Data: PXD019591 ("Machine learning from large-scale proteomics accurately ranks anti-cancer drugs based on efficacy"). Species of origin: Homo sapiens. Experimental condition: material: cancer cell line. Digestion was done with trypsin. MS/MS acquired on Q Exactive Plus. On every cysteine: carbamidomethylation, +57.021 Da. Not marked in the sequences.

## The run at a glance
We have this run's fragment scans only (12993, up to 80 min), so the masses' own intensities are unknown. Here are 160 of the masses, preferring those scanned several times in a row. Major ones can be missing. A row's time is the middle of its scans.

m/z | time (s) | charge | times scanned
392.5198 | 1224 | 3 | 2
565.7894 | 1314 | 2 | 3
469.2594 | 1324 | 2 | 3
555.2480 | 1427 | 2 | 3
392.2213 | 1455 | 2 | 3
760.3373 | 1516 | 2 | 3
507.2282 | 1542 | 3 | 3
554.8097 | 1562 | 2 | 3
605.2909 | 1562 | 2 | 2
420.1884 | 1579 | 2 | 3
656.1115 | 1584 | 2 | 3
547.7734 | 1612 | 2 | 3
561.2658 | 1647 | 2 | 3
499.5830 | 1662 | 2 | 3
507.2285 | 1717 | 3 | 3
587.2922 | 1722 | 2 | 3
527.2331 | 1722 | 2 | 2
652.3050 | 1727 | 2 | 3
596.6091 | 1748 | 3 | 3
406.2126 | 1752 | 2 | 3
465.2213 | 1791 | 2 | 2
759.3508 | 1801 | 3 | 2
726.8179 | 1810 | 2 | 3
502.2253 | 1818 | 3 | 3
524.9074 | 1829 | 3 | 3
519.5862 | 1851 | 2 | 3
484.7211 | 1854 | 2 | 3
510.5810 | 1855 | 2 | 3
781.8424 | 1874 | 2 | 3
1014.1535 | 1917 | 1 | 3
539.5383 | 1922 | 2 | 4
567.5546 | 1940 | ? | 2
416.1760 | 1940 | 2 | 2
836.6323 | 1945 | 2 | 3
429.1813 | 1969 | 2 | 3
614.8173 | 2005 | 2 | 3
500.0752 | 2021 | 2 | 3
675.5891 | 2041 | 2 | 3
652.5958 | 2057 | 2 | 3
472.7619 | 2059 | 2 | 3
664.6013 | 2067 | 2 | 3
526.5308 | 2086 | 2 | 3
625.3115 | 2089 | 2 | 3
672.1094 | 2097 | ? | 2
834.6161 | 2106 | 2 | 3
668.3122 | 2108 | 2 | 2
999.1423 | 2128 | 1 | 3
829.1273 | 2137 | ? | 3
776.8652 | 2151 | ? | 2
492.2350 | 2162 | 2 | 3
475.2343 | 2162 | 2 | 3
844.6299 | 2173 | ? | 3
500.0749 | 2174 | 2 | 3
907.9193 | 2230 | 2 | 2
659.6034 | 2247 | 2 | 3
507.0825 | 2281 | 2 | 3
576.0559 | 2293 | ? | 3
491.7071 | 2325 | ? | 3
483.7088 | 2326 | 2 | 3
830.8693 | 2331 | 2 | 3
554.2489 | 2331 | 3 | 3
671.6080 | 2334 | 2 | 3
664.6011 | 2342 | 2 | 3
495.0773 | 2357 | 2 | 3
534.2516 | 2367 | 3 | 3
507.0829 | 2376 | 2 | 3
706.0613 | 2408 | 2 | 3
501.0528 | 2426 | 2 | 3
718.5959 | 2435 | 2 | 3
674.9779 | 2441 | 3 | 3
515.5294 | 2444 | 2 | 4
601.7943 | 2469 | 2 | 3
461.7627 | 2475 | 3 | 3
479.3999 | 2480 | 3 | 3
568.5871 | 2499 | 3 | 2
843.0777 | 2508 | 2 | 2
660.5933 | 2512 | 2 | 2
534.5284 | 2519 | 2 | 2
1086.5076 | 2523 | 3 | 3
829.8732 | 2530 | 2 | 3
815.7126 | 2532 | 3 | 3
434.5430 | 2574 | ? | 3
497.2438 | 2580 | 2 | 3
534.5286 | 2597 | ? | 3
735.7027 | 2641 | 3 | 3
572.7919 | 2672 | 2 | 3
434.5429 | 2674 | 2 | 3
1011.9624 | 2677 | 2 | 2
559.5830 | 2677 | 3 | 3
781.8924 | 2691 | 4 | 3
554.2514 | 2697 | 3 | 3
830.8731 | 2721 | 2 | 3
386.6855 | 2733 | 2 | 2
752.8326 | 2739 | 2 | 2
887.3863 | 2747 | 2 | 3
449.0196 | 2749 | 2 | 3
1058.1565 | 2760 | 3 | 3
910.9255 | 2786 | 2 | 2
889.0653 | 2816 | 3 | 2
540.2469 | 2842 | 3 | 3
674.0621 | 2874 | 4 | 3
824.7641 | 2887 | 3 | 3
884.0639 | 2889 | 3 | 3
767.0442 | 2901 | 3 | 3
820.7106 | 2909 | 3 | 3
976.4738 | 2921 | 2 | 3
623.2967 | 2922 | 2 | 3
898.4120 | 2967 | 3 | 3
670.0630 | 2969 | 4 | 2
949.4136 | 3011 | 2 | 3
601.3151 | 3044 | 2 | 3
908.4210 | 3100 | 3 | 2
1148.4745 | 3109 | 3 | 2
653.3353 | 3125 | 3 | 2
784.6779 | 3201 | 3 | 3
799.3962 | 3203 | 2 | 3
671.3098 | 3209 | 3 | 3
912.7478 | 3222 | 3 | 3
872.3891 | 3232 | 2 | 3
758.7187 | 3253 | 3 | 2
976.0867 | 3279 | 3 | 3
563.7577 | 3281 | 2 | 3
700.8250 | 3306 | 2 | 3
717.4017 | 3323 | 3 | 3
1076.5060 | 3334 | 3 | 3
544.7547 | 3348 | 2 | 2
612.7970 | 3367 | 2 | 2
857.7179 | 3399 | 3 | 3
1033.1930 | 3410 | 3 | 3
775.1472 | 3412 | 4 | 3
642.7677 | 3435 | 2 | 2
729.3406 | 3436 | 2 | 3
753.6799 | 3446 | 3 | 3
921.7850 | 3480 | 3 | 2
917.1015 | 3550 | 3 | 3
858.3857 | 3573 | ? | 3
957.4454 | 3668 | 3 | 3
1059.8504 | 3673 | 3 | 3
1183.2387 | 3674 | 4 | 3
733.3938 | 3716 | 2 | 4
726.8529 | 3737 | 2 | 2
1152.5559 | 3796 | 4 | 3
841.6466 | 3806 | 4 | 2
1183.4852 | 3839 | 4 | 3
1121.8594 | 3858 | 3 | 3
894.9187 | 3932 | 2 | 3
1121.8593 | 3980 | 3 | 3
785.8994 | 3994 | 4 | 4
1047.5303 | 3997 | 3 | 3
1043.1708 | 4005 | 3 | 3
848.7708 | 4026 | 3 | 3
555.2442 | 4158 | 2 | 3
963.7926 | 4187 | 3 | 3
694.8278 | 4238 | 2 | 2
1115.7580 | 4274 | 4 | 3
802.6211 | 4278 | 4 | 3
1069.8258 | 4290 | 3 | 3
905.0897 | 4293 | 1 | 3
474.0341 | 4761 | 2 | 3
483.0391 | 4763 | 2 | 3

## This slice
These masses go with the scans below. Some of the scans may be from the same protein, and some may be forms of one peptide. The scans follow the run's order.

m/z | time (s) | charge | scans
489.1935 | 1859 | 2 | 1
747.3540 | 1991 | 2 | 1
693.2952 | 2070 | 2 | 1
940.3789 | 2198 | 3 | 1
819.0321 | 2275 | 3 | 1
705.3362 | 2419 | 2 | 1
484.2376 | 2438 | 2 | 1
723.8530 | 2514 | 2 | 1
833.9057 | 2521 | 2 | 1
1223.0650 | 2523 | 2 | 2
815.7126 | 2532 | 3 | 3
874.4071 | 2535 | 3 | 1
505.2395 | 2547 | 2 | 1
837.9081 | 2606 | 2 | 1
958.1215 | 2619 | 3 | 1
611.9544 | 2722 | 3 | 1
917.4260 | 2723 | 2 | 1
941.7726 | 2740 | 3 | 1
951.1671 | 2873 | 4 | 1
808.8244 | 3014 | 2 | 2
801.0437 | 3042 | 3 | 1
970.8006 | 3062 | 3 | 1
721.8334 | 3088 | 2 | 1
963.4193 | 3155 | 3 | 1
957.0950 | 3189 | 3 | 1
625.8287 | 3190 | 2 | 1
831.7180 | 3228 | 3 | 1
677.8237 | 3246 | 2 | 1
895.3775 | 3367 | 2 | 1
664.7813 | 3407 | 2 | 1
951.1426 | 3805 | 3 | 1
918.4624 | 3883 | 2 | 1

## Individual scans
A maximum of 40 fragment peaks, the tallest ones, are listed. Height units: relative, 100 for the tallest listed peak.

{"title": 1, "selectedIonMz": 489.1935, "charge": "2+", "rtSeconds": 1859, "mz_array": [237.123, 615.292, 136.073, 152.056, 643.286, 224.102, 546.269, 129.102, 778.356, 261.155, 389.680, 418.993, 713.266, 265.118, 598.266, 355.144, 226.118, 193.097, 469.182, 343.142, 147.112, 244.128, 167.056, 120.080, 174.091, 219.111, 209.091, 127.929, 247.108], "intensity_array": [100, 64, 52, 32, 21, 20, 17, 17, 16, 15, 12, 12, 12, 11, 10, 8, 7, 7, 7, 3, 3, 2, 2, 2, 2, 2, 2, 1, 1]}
Matches: {"TYS[Phospho]GPMNK": "99%"}
Source protein: Protein POF1B (POF1B, Q8WVV4)
Interpreted peaks:
y1: 147.112
y2: 261.155
y5: 546.269
y6: 713.266
b2: 265.118
y1-18: 129.102
y2-17: 244.128
y6-98: 615.292
y7-98: 778.356
y7-98(2+): 389.680
b2-18: 247.108
a2: 237.123
PMN internal: 343.142
imm(Y): 136.073

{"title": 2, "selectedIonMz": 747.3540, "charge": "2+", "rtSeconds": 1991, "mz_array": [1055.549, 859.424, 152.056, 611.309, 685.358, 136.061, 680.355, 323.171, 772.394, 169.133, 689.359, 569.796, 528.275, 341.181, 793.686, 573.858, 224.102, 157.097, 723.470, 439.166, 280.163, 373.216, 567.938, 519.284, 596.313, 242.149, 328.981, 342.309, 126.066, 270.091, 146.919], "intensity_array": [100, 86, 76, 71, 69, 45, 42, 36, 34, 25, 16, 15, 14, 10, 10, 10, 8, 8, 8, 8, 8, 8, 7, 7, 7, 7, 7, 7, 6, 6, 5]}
Matches: {"VGTT[Phospho]PVSSPSQTPR": "95%"}
Source protein: Neurobeachin-like protein 2 (NBEAL2, Q6ZNJ1)
Interpreted peaks:
y3: 373.216
y6: 685.358
y7: 772.394
y8: 859.424
y10: 1055.549
y10(2+): 528.275
b2: 157.097
y11-98(2+): 569.796
b4-98: 341.181

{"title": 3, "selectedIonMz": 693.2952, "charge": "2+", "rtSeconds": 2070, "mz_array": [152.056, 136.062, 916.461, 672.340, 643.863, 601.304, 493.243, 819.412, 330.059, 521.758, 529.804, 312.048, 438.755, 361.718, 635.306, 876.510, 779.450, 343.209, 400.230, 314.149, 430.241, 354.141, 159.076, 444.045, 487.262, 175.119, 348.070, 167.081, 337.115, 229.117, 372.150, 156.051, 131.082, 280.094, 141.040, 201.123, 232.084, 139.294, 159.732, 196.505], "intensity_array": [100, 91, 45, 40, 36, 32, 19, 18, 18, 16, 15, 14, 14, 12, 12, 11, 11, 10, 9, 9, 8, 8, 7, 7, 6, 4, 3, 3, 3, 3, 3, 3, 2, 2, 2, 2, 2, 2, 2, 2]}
Matches: {"TGSGS[Phospho]PFAGNSPAR": "98%"}
Source protein: Zinc finger CCCH domain-containing protein 4 (ZC3H4, Q9UPT8)
Interpreted peaks:
y1: 175.119
y3: 343.209
y4: 430.241
y6: 601.304
y7: 672.340
y8: 819.412
y9: 916.461
b2: 159.076
y10-98(2+): 493.243
y11-98(2+): 521.758
b5-98: 372.150
a2: 131.082

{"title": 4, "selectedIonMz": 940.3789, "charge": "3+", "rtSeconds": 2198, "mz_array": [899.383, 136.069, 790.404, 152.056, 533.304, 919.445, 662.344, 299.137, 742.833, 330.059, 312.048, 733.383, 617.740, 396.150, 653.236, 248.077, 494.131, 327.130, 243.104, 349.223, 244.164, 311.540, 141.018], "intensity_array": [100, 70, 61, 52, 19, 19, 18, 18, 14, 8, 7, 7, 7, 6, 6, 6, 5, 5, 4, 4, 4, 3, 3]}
Matches: {"YYS[Phospho]PCEEHPAETNQNEGAESGTIR": "85%"}
Source protein: Rho guanine nucleotide exchange factor 35 (ARHGEF35, A5YM69)
Interpreted peaks:
y5: 533.304
y6: 662.344
y7: 733.383
y8: 790.404
y9: 919.445
b2: 327.130
b3: 494.131
b3-98: 396.150
b5-98: 653.236
a2: 299.137

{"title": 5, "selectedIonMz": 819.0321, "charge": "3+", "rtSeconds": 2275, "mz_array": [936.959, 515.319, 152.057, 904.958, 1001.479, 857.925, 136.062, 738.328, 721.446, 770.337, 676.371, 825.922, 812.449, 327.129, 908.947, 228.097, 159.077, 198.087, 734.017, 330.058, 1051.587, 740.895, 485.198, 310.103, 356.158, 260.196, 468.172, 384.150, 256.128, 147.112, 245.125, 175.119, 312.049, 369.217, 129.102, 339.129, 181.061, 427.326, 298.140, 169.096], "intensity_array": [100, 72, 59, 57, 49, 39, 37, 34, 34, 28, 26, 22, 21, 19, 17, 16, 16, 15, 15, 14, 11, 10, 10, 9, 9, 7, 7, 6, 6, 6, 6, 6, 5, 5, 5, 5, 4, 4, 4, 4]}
Matches: {"TGS[Phospho]QEGTSM[Oxidation]EGSRPAAPAEPGTLK": "90%", "T[Phospho]GSQEGTSM[Oxidation]EGSRPAAPAEPGTLK": "10%"}
Too few site-determining ions to place the modification firmly.
Source protein: Protein HID1 (HID1, Q8IV36)
Interpreted peaks (best match):
y1: 147.112
y2: 260.196
y5: 515.319
y8: 812.449
y11: 1051.587
y14(2+): 676.371
y15(2+): 740.895
y17(2+): 857.925
y19(2+): 936.959
y20(2+): 1001.479
b2: 159.077
y1-18: 129.102
y17-64(2+): 825.922
y19-64(2+): 904.958
b3-98: 228.097
b4-98: 356.158
b5-98: 485.198
PA internal: 169.096
PGT internal: 256.128
PAE internal: 298.140

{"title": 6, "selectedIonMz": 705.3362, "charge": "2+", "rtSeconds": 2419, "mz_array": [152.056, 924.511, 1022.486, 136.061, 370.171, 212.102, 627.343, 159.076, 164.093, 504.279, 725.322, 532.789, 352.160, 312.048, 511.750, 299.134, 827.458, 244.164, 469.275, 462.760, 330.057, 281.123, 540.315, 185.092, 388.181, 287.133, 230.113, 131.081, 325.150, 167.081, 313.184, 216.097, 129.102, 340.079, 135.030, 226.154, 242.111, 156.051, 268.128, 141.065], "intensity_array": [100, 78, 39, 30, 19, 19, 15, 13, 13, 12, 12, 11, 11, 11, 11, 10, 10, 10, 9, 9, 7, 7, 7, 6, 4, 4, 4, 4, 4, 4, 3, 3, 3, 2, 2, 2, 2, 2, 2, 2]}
Matches: {"ASAGTPSLSAGVS[Phospho]PK": "99%"}
Source protein: Histone-lysine N-methyltransferase, H3 lysine-79 specific (DOT1L, Q8TEK3)
Interpreted peaks:
y2: 244.164
y7: 725.322
y10: 1022.486
y10(2+): 511.750
b2: 159.076
b3: 230.113
b4: 287.133
b5: 388.181
y1-18: 129.102
y2-18: 226.154
y3-98: 313.184
y5-98: 469.275
y6-98: 540.315
y7-98: 627.343
y9-98: 827.458
y10-98: 924.511
y10-98(2+): 462.760
b2-18: 141.065
b3-18: 212.102
b5-18: 370.171
a2: 131.081
PS-18 internal: 167.081
PS internal: 185.092
SAG internal: 216.097

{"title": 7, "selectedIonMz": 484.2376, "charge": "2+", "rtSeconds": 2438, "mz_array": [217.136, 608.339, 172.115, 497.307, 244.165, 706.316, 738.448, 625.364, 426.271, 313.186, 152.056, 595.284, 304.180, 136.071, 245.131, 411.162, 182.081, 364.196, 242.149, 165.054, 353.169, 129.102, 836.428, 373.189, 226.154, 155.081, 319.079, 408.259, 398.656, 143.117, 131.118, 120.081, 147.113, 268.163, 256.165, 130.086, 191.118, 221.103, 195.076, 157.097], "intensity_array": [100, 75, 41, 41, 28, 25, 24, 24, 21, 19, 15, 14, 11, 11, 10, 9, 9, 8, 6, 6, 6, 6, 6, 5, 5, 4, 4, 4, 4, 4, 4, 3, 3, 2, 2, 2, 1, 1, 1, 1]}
Matches: {"MLQAIS[Phospho]PK": "90%", "MLQALS[Phospho]PK": "5%"}
The sequence fits with Ile and with Leu.
Source protein: Choline-phosphate cytidylyltransferase A (PCYT1A, P49585) (or a close relative)
Interpreted peaks (best match):
y1: 147.113
y2: 244.165
y3: 411.162
y5: 595.284
y7: 836.428
b2: 245.131
b3: 373.189
y1-18: 129.102
y1-17: 130.086
y2-18: 226.154
y3-98: 313.186
y4-98: 426.271
y5-98: 497.307
y6-98: 625.364
y6-17: 706.316
y6-18(2+): 353.169
y7-98: 738.448
a2: 217.136
LQ internal: 242.149

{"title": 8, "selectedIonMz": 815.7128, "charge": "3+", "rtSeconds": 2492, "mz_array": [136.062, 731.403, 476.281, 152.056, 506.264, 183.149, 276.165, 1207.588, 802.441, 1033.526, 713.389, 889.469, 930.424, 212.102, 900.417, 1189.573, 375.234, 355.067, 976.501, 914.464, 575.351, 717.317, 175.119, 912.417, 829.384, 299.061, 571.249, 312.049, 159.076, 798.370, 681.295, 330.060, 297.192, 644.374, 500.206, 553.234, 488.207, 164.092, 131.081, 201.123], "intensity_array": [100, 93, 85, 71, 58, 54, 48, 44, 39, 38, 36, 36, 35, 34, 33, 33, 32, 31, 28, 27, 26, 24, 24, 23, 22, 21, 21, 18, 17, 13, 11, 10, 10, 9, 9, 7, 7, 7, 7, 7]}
Matches: {"ASASGSGAQVGGPISSGSSASS[Phospho]VTVTR": "90%", "ASASGSGAQVGGPISSGSSAS[Phospho]SVTVTR": "10%"}
Too few site-determining ions to place the modification firmly.
Source protein: Prelamin-A/C (LMNA, P02545)
Interpreted peaks (best match):
y1: 175.119
y2: 276.165
y3: 375.234
y4: 476.281
y5: 575.351
y7: 829.384
y8: 900.417
b2: 159.076
b9: 717.317
b12: 930.424
y6-98: 644.374
y7-98: 731.403
y8-98: 802.441
y9-98: 889.469
y10-98: 976.501
y11-98: 1033.526
y13-98: 1207.588
b3-18: 212.102
b7-18: 500.206
b8-18: 571.249
b10-18: 798.370
b12-18: 912.417
a2: 131.081
IS internal: 201.123

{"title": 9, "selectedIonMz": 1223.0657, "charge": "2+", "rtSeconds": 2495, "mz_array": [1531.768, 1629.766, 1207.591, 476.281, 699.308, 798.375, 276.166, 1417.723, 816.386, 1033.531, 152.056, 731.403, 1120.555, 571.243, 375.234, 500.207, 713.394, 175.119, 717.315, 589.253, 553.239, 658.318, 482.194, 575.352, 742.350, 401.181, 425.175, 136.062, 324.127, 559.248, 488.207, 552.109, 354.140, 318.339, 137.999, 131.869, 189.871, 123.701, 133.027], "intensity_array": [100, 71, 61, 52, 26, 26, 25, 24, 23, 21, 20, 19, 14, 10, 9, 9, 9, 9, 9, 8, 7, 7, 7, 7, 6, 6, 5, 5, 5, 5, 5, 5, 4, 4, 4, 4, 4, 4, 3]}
Same neutral mass as scan 8, in a different charge state and at about the same time. Shared peaks include scan 8's b9, y1, y2, y3, y4 and y5.
Matches: {"ASASGSGAQVGGPISSGSSASS[Phospho]VTVTR": "70%", "ASASGSGAQVGGPISSGSSAS[Phospho]SVTVTR": "20%"}
Too few site-determining ions to place the modification firmly.
Source protein: Prelamin-A/C (LMNA, P02545)
Interpreted peaks (best match):
y1: 175.119
y2: 276.166
y3: 375.234
y4: 476.281
y5: 575.352
y6: 742.350
b8: 589.253
b9: 717.315
b10: 816.386
y7-98: 731.403
y11-98: 1033.531
y12-98: 1120.555
y13-98: 1207.591
y15-98: 1417.723
y17-98: 1531.768
b7-18: 500.207
b8-18: 571.243
b9-18: 699.308
b10-18: 798.375

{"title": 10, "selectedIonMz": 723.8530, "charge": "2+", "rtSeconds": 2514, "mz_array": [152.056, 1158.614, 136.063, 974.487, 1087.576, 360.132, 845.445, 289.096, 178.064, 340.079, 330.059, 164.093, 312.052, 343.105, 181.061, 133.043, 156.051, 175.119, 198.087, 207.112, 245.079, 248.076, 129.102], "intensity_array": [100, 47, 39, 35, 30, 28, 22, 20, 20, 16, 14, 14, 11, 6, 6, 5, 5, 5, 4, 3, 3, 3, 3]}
Matches: {"CQALEENNLSLR": "90%"}
Source protein: Protein POF1B (POF1B, Q8WVV4)
Interpreted peaks:
y1: 175.119
y7: 845.445
y8: 974.487
y9: 1087.576
y10: 1158.614
b2: 289.096
b3: 360.132
b3-17: 343.105
a1: 133.043

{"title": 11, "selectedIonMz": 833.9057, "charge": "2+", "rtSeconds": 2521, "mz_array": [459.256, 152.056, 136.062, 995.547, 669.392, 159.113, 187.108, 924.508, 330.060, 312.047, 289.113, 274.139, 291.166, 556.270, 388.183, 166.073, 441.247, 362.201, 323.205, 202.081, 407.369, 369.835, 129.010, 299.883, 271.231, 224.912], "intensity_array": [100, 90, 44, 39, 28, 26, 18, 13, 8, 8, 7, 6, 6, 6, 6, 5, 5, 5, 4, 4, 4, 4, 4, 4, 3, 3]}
Matches: {"SVSSNVASVS[Phospho]PIPAGSK": "75%", "SVSSNVAS[Phospho]VSPIPAGSK": "20%"}
Too few site-determining ions to place the modification firmly.
Source protein: Cytoplasmic dynein 1 light intermediate chain 1 (DYNC1LI1, Q9Y6G9)
Interpreted peaks (best match):
y3: 291.166
y4: 362.201
y5: 459.256
y7: 669.392
b2: 187.108
b3: 274.139
y5-18: 441.247
y10-98: 924.508
y11-98: 995.547
b6-18: 556.270
a2: 159.113
SN internal: 202.081
SSN internal: 289.113
VSSN internal: 388.183

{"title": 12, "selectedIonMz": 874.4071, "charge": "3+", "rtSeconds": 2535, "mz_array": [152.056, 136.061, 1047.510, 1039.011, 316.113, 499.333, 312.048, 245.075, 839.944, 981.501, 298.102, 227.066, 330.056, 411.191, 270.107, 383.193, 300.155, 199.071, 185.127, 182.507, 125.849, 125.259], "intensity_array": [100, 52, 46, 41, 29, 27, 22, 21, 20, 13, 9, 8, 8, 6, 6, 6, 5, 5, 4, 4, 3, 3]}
Matches: {"EDALDDSVSSSSVHASPLASS[Phospho]PVRK": "35%", "EDALDDSVSSSSVHAS[Phospho]PLASSPVRK": "10%", "EDALDDSVSSSSVHASPLAS[Phospho]SPVRK": "5%"}
Too few site-determining ions to place the modification firmly.
Source protein: E3 SUMO-protein ligase RanBP2 (RANBP2, P49792) (or a close relative), if the peptide is right
Interpreted peaks (best match):
y4: 499.333
b2: 245.075
b3: 316.113
y17-98(2+): 839.944
b2-18: 227.066
b3-18: 298.102
b4-18: 411.191
DAL internal: 300.155

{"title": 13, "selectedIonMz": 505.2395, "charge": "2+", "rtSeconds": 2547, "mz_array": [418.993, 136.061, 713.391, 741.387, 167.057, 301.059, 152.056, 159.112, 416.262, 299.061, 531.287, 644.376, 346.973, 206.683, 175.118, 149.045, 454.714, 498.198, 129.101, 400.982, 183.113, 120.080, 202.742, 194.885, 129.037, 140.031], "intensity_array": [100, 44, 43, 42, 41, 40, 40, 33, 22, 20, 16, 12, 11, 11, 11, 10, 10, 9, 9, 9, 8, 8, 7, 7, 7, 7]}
Matches: {"TPS[Phospho]IDLQR": "95%"}
Source protein: C-myc promoter-binding protein (DENND4A, Q7Z401)
Interpreted peaks:
y1: 175.118
y3: 416.262
y4: 531.287
y5: 644.376
y7(2+): 454.714
y6-98: 713.391

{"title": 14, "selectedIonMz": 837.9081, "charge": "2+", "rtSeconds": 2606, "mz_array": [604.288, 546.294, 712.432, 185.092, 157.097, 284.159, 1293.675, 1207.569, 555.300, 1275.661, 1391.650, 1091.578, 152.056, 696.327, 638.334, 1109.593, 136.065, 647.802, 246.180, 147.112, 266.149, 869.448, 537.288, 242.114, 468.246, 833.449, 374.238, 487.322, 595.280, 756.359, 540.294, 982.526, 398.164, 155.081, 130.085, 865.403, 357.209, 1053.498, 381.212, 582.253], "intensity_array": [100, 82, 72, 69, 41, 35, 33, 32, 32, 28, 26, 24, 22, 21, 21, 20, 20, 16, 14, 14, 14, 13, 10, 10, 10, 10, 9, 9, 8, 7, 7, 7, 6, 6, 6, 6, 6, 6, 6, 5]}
Matches: {"SPVPSPGSSS[Phospho]PQLQVK": "55%", "SPVPSPGS[Phospho]SSPQLQVK": "25%", "SPVPSPGSS[Phospho]SPQLQVK": "15%"}
Too few site-determining ions to place the modification firmly.
Source protein: MICAL-like protein 1 (MICALL1, Q8N3F8)
Interpreted peaks (best match):
y1: 147.112
y2: 246.180
y3: 374.238
y4: 487.322
y6: 712.432
y9: 1053.498
y11: 1207.569
y11(2+): 604.288
y12(2+): 647.802
y13: 1391.650
y13(2+): 696.327
b2: 185.092
b3: 284.159
b4: 381.212
b5: 468.246
y1-17: 130.085
y3-17: 357.209
y11-98: 1109.593
y11-98(2+): 555.300
y11-18(2+): 595.280
y13-98: 1293.675
b3-18: 266.149
b10-98: 865.403
a2: 157.097
PG internal: 155.081
SPG internal: 242.114

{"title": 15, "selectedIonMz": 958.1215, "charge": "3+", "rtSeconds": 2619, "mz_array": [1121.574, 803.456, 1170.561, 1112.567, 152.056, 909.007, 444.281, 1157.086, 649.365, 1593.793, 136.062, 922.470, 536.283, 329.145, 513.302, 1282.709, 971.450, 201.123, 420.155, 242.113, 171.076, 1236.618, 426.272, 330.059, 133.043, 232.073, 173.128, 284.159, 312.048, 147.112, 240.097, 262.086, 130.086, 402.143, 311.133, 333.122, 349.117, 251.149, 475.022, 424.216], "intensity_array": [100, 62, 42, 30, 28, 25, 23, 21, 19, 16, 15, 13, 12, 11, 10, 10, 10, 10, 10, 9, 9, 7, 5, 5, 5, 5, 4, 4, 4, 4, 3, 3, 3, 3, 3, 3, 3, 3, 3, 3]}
Matches: {"ISTCAPSTLHITQNTEQELHS[Phospho]PTVK": "90%"}
Source protein: Protein POF1B (POF1B, Q8WVV4)
Interpreted peaks:
y1: 147.112
y4: 444.281
y16(2+): 971.450
y20(2+): 1170.561
b2: 201.123
y1-17: 130.086
y4-18: 426.272
y5-98: 513.302
y14-98: 1593.793
y16-98(2+): 922.470
y20-98(2+): 1121.574
y21-98(2+): 1157.086
b3-18: 284.159
a2: 173.128
CA internal: 232.073
LH internal: 251.149
TC internal: 262.086
TCA internal: 333.122
STC internal: 349.117
STCA internal: 420.155
PSTLH internal: 536.283
PSTLHI internal: 649.365
imm(C(cam)): 133.043

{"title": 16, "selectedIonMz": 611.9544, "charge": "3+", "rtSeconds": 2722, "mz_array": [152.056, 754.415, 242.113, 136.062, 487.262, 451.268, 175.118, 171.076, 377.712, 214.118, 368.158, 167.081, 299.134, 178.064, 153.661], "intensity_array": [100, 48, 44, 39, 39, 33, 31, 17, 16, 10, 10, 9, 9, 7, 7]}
Matches: {"[Acetyl]-AGAGSAAVSGAGT[Phospho]PVAGPTGR": "40%", "[Acetyl]-AGAGSAAVS[Phospho]GAGTPVAGPTGR": "30%", "[Acetyl]-AGAGS[Phospho]AAVSGAGTPVAGPTGR": "20%"}
Too few site-determining ions to place the modification firmly.
Source protein: SNARE-associated protein Snapin (SNAPIN, O95295)
Interpreted peaks (best match):
y1: 175.118
y5: 487.262
y8: 754.415
y8(2+): 377.712
b2: 171.076
b3: 242.113
b4: 299.134
b5-18: 368.158
a3: 214.118

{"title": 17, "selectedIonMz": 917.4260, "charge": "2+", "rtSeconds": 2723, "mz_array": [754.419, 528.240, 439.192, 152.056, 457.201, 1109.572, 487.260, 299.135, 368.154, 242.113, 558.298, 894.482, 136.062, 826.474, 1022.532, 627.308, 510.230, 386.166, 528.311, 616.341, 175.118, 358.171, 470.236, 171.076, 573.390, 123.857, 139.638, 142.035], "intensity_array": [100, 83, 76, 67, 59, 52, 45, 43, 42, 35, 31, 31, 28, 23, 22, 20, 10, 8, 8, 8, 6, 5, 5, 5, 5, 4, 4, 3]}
Matches: {"[Acetyl]-AGAGSAAVSGAGT[Phospho]PVAGPTGR": "99%"}
Source protein: SNARE-associated protein Snapin (SNAPIN, O95295)
Interpreted peaks:
y1: 175.118
y5: 487.260
y6: 558.298
y8: 754.419
b2: 171.076
b3: 242.113
b4: 299.135
b5: 386.166
b6: 457.201
b7: 528.240
b8: 627.308
y5-17: 470.236
y10-98: 894.482
y12-98: 1022.532
y13-98: 1109.572
b5-18: 368.154
b6-18: 439.192
b7-18: 510.230
a5: 358.171

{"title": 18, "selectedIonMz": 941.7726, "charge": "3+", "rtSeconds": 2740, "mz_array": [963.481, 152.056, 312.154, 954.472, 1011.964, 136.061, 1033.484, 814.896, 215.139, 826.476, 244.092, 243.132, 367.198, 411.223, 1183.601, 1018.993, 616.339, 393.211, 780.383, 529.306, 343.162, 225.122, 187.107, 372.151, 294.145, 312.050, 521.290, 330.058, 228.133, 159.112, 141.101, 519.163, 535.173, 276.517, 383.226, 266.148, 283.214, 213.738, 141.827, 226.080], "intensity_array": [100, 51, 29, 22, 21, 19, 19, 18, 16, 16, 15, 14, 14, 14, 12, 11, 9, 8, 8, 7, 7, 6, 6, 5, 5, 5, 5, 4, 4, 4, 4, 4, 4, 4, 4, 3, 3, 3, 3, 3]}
Matches: {"ELSVQDQPSLS[Phospho]PTSLQNSSSHTTTAK": "55%"}
Source protein: Isoform 2 of CCR4-NOT transcription complex subunit 4 (CNOT4, O95628-2) (or a close relative), if the peptide is right
Interpreted peaks:
y5: 521.290
y10: 1033.484
y15(2+): 780.383
b2: 243.132
y16-98(2+): 814.896
y19-98(2+): 963.481
b2-18: 225.122
b3-18: 312.154
b4-18: 411.223
a2: 215.139
SV-28 internal: 159.112
SV internal: 187.107
VQ internal: 228.133
QD internal: 244.092
VQD internal: 343.162
QDQ internal: 372.151

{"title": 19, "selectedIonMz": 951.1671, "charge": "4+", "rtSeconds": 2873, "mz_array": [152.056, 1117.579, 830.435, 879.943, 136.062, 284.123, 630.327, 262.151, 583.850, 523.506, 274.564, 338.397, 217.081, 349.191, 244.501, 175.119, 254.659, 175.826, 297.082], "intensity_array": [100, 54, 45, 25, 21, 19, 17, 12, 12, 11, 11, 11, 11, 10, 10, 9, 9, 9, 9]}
Matches: {"S[Phospho]PVQEASSATDTDTNSQEDPADTASVSSLSLSTGHTK": "25%", "SPVQEASSATDTDTNS[Phospho]QEDPADTASVSSLSLSTGHTK": "5%", "SPVQEAS[Phospho]SATDTDTNSQEDPADTASVSSLSLSTGHTK": "5%", "SPVQEASS[Phospho]ATDTDTNSQEDPADTASVSSLSLSTGHTK": "5%"}
Too few site-determining ions to place the modification firmly.
Source protein: Protein FAM91A1 (FAM91A1, Q658Y4), if the peptide is right
Interpreted peaks (best match):
y6: 630.327
y8: 830.435
y11: 1117.579
y18(2+): 879.943
DPA internal: 284.123

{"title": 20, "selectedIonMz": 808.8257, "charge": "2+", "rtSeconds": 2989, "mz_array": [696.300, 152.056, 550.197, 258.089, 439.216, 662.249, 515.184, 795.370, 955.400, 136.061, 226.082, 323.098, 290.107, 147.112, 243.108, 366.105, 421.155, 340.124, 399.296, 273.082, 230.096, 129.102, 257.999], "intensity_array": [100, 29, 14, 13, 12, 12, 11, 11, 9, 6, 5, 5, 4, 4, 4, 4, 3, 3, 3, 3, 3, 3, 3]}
Matches: {"[Carbamyl]-DNQNFCVPCYEK": "85%"}
Source protein: Four and a half LIM domains protein 2 (FHL2, Q14192)
Interpreted peaks:
y1: 147.112
y3: 439.216
y5: 696.300
y6: 795.370
y7: 955.400
b2: 273.082
b4: 515.184
b5: 662.249
y1-18: 129.102
PC-28 internal: 230.096
NQ internal: 243.108
PC internal: 258.089
PCY internal: 421.155
PCYE internal: 550.197

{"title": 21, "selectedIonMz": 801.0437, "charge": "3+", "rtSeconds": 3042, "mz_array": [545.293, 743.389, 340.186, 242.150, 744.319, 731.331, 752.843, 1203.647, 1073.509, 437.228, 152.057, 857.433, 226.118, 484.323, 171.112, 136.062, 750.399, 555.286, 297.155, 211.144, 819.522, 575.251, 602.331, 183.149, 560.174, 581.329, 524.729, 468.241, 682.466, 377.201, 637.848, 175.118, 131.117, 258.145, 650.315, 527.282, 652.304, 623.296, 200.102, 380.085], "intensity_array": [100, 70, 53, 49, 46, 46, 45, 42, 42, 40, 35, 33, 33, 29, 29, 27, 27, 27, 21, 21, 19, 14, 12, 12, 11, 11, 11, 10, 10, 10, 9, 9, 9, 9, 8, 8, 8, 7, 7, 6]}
Matches: {"IQPLEPDS[Phospho]PTGLSENPTPATEK": "70%", "IQPLEPDSPT[Phospho]GLSENPTPATEK": "15%"}
Too few site-determining ions to place the modification firmly.
Source protein: Zinc finger and BTB domain-containing protein 21 (ZBTB21, Q9ULJ3)
Interpreted peaks (best match):
y3: 377.201
y5: 545.293
y7: 743.389
y8: 857.433
y10: 1073.509
b2: 242.150
b5: 581.329
y2-18: 258.145
y5-18: 527.282
PLE internal: 340.186
PDS[Phospho] internal: 380.085
QPLE internal: 468.241

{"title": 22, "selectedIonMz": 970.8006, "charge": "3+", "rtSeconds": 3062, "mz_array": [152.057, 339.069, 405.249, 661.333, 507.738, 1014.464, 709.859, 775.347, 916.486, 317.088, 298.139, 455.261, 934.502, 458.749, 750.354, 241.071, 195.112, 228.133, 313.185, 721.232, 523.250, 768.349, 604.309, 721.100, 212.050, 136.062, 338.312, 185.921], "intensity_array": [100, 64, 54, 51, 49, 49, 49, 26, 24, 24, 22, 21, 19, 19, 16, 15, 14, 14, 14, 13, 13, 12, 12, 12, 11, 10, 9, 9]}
Matches: {"ATAPEAPSPPSADVNSPPPLPPPTS[Phospho]PGGPK": "50%", "ATAPEAPSPPSADVNSPPPLPPPT[Phospho]SPGGPK": "10%"}
Too few site-determining ions to place the modification firmly.
Source protein: Zinc finger protein ZFPM1 (ZFPM1, Q8IX07), if the peptide is right
Interpreted peaks (best match):
y5: 455.261
y5(2+): 228.133
y10: 1014.464
y10(2+): 507.738
y13(2+): 661.333
y14(2+): 709.859
y10-98: 916.486
y10-98(2+): 458.749
b6-18: 523.250
APE internal: 298.139
PPPL internal: 405.249

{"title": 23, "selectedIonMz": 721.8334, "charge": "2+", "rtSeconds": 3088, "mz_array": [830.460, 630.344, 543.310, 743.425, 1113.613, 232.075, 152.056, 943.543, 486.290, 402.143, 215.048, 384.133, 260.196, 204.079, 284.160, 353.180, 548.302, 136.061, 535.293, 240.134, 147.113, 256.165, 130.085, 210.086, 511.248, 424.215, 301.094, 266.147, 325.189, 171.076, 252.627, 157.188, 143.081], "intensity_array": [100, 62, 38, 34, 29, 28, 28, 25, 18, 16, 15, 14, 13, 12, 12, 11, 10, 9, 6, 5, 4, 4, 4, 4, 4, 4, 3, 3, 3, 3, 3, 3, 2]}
Matches: {"ACS[Phospho]TLSLSGPELK": "90%", "ACST[Phospho]LSLSGPELK": "10%"}
Too few site-determining ions to place the modification firmly.
Source protein: Protein Shroom3 (SHROOM3, Q8TF72)
Interpreted peaks (best match):
y1: 147.113
y2: 260.196
y4: 486.290
y5: 543.310
y6: 630.344
y7: 743.425
y8: 830.460
y9: 943.543
b2: 232.075
y1-17: 130.085
y11-98: 1113.613
b3-98: 301.094
b4-98: 402.143
a2: 204.079

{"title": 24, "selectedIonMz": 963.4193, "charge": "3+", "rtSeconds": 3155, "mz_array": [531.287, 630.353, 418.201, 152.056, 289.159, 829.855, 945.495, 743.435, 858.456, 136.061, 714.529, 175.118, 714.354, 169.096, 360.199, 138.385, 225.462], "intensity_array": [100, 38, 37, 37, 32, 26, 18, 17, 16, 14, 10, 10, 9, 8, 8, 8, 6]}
Matches: {"LTGPPSAGPGPAEPDS[Phospho]DDDSSDLVIENR": "45%", "LTGPPSAGPGPAEPDSDDDS[Phospho]SDLVIENR": "40%"}
Too few site-determining ions to place the modification firmly.
Source protein: Partitioning defective 6 homolog alpha (PARD6A, Q9NPB6)
Interpreted peaks (best match):
y1: 175.118
y2: 289.159
y3: 418.201
y4: 531.287
y5: 630.353
y6: 743.435
y7: 858.456
y8: 945.495
y15-98(2+): 829.855
PA internal: 169.096

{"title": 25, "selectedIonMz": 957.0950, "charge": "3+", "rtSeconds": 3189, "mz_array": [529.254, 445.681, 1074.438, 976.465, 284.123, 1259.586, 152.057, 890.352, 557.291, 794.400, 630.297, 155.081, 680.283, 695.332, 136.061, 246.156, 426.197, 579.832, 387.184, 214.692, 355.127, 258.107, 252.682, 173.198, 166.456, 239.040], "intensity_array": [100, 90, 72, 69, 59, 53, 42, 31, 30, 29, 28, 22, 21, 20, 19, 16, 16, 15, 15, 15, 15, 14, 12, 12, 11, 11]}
Matches: {"SGELGLPGAPESSTASAPGEPSPPS[Phospho]PPCR": "90%"}
Source protein: DDB1- and CUL4-associated factor 10 (DCAF10, Q5QP82)
Interpreted peaks:
y4: 529.254
y7: 890.352
y7(2+): 445.681
y9: 1074.438
b4: 387.184
b6: 557.291
y6-98: 695.332
y9-98: 976.465
y12-98: 1259.586
y12-98(2+): 630.297
b5-18: 426.197
PG internal: 155.081
PGE internal: 284.123

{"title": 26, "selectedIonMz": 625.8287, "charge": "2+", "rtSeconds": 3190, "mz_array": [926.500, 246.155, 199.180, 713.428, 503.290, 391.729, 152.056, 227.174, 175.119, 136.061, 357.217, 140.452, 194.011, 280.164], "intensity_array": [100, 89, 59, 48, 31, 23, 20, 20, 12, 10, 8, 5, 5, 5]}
Matches: {"IISGS[Phospho]PLGSLAR": "90%", "IIS[Phospho]GSPLGSLAR": "10%"}
Too few site-determining ions to place the modification firmly.
Source protein: Caspase recruitment domain-containing protein 11 (CARD11, Q9BXL7)
Interpreted peaks (best match):
y1: 175.119
y2: 246.155
y5: 503.290
y7: 713.428
y7(2+): 357.217
b2: 227.174
y8-98(2+): 391.729
y10-98: 926.500
a2: 199.180

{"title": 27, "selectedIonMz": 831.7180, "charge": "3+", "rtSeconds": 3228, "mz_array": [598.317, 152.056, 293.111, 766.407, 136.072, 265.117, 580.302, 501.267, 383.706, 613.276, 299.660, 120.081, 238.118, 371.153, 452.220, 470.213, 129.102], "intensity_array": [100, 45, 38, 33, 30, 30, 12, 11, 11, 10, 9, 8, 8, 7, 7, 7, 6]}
Matches: {"YETPSDAIEVISPASS[Phospho]PAPPQEK": "30%", "YETPSDAIEVIS[Phospho]PASSPAPPQEK": "15%", "YETPSDAIEVISPAS[Phospho]SPAPPQEK": "10%"}
Too few site-determining ions to place the modification firmly.
Source protein: Nuclear receptor corepressor 1 (NCOR1, O75376), if the peptide is right
Interpreted peaks (best match):
y4: 501.267
y5: 598.317
y5(2+): 299.660
y7: 766.407
y7(2+): 383.706
b2: 293.111
y1-18: 129.102
y5-18: 580.302
a2: 265.117
PSDA internal: 371.153
PSDAIE internal: 613.276
imm(Y): 136.072

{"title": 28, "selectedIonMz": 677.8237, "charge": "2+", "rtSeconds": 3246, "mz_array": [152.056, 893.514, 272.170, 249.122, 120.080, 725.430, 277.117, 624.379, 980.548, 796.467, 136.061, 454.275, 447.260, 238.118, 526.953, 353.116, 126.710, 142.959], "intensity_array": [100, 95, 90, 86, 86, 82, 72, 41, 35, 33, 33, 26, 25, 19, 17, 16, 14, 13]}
Matches: {"FESPATGILS[Phospho]PR": "95%"}
Source protein: E3 SUMO-protein ligase RanBP2 (RANBP2, P49792)
Interpreted peaks:
y2: 272.170
b2: 277.117
y4-98: 454.275
y6-98: 624.379
y7-98: 725.430
y8-98: 796.467
y9-98: 893.514
y9-98(2+): 447.260
y10-98: 980.548
a2: 249.122
imm(F): 120.080

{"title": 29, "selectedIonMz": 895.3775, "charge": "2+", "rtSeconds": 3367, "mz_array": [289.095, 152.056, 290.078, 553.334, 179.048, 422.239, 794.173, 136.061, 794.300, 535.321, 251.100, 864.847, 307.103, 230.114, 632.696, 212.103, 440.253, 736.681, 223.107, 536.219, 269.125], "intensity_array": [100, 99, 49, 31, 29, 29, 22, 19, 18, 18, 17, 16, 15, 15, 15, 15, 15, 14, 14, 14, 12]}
Matches: unknown

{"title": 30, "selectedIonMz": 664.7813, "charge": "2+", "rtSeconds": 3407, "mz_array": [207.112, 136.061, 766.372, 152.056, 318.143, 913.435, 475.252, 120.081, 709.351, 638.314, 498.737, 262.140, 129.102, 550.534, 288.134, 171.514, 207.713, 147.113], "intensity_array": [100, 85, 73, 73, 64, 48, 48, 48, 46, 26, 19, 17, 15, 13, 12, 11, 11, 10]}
Matches: {"S[Phospho]FTFGAYGGVDK": "60%", "SFT[Phospho]FGAYGGVDK": "35%"}
Too few site-determining ions to place the modification firmly.
Source protein: Isoform 4 of Rap1 GTPase-activating protein 1 (RAP1GAP, P47736-4)
Interpreted peaks (best match):
y1: 147.113
y2: 262.140
y5: 475.252
y6: 638.314
y7: 709.351
y8: 766.372
y9: 913.435
y1-18: 129.102
y10-18(2+): 498.737
b3-98: 318.143
imm(F): 120.081

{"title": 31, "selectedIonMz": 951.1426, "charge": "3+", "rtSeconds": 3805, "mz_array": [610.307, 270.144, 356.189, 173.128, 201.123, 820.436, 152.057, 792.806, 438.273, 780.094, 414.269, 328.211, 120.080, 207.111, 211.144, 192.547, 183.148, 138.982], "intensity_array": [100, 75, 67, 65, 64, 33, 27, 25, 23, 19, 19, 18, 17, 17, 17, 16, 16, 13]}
Matches: {"SLSFPILNPALSQPSQPSS[Phospho]PLPGSHGR": "35%", "SLSFPILNPALSQPSQPS[Phospho]SPLPGSHGR": "10%", "SLSFPILNPALSQPS[Phospho]QPSSPLPGSHGR": "10%"}
Too few site-determining ions to place the modification firmly.
Source protein: RING finger protein 214 (RNF214, Q8ND24), if the peptide is right
Interpreted peaks (best match):
y6: 610.307
y8: 820.436
b2: 201.123
b3-18: 270.144
a2: 173.128
PI-28 internal: 183.148
PI internal: 211.144
PILN internal: 438.273
imm(F): 120.080

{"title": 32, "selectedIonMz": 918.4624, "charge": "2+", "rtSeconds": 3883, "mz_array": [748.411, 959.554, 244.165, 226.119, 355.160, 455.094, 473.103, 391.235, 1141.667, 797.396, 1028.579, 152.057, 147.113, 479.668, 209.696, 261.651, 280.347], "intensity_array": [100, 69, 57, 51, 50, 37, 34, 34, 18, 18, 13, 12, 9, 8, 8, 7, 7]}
Matches: {"LEPQELS[Phospho]PLSATVFPK": "90%"}
Source protein: GON-4-like protein (GON4L, Q3T8J9) (or a close relative)
Interpreted peaks:
y1: 147.113
y2: 244.165
y3: 391.235
y9: 959.554
y14(2+): 797.396
y10-98: 1028.579
y11-98: 1141.667
y14-98(2+): 748.411
PQ internal: 226.119
EPQ internal: 355.160

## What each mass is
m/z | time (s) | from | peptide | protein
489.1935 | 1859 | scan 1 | TYS[Phospho]GPMNK | POF1B
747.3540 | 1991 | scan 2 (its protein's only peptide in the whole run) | VGTT[Phospho]PVSSPSQTPR | NBEAL2 (rests on one peptide)
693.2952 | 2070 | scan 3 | TGSGS[Phospho]PFAGNSPAR | ZC3H4
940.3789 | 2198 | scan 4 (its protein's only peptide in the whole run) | YYS[Phospho]PCEEHPAETNQNEGAESGTIR | ARHGEF35 (rests on one peptide)
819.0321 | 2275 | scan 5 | TGS[Phospho]QEGTSM[Oxidation]EGSRPAAPAEPGTLK (site uncertain) | HID1
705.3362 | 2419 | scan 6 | ASAGTPSLSAGVS[Phospho]PK | DOT1L
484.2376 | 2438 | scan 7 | MLQAIS[Phospho]PK | PCYT1A (or a close relative)
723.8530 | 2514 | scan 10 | CQALEENNLSLR | POF1B
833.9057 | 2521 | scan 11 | SVSSNVASVS[Phospho]PIPAGSK (site uncertain) | DYNC1LI1
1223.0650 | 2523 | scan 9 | ASASGSGAQVGGPISSGSSASS[Phospho]VTVTR (site uncertain) | LMNA
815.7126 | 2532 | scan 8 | ASASGSGAQVGGPISSGSSASS[Phospho]VTVTR (site uncertain) | LMNA
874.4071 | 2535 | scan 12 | EDALDDSVSSSSVHASPLASS[Phospho]PVRK (only a guess) | RANBP2 (or a close relative), if the peptide is right
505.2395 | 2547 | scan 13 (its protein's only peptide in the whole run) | TPS[Phospho]IDLQR | DENND4A (rests on one peptide)
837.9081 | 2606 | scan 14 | SPVPSPGSSS[Phospho]PQLQVK (site uncertain) | MICALL1
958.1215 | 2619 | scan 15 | ISTCAPSTLHITQNTEQELHS[Phospho]PTVK | POF1B
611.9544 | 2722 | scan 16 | [Acetyl]-AGAGSAAVSGAGT[Phospho]PVAGPTGR (site uncertain) | SNAPIN
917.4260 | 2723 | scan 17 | [Acetyl]-AGAGSAAVSGAGT[Phospho]PVAGPTGR | SNAPIN
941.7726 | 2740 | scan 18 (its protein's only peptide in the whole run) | ELSVQDQPSLS[Phospho]PTSLQNSSSHTTTAK (uncertain) | CNOT4 (or a close relative), if the peptide is right (rests on one peptide)
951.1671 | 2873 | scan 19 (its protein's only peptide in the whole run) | S[Phospho]PVQEASSATDTDTNSQEDPADTASVSSLSLSTGHTK (only a guess) | FAM91A1, if the peptide is right (rests on one peptide)
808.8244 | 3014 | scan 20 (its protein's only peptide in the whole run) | [Carbamyl]-DNQNFCVPCYEK | FHL2 (rests on one peptide)
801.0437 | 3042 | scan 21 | IQPLEPDS[Phospho]PTGLSENPTPATEK (site uncertain) | ZBTB21
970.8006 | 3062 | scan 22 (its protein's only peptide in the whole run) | ATAPEAPSPPSADVNSPPPLPPPTS[Phospho]PGGPK (uncertain) | ZFPM1, if the peptide is right (rests on one peptide)
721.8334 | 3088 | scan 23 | ACS[Phospho]TLSLSGPELK (site uncertain) | SHROOM3
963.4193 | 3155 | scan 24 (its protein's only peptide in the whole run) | LTGPPSAGPGPAEPDS[Phospho]DDDSSDLVIENR (site uncertain) | PARD6A (rests on one peptide)
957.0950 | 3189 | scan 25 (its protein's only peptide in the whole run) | SGELGLPGAPESSTASAPGEPSPPS[Phospho]PPCR | DCAF10 (rests on one peptide)
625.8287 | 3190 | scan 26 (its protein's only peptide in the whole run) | IISGS[Phospho]PLGSLAR (site uncertain) | CARD11 (rests on one peptide)
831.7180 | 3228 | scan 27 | YETPSDAIEVISPASS[Phospho]PAPPQEK (only a guess) | NCOR1, if the peptide is right
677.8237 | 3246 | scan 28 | FESPATGILS[Phospho]PR | RANBP2
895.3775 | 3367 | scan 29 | unassigned | -
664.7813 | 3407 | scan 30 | S[Phospho]FTFGAYGGVDK (site uncertain) | RAP1GAP
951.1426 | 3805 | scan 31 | SLSFPILNPALSQPSQPSS[Phospho]PLPGSHGR (only a guess) | RNF214, if the peptide is right
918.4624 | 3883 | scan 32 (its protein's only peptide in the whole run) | LEPQELS[Phospho]PLSATVFPK | GON4L (or a close relative) (rests on one peptide)

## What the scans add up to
- Scans 1, 10 and 15: 3 peptides of Protein POF1B (POF1B, Q8WVV4). These scans cover residues 54-61, 103-127 and 398-409 of its 589 residues.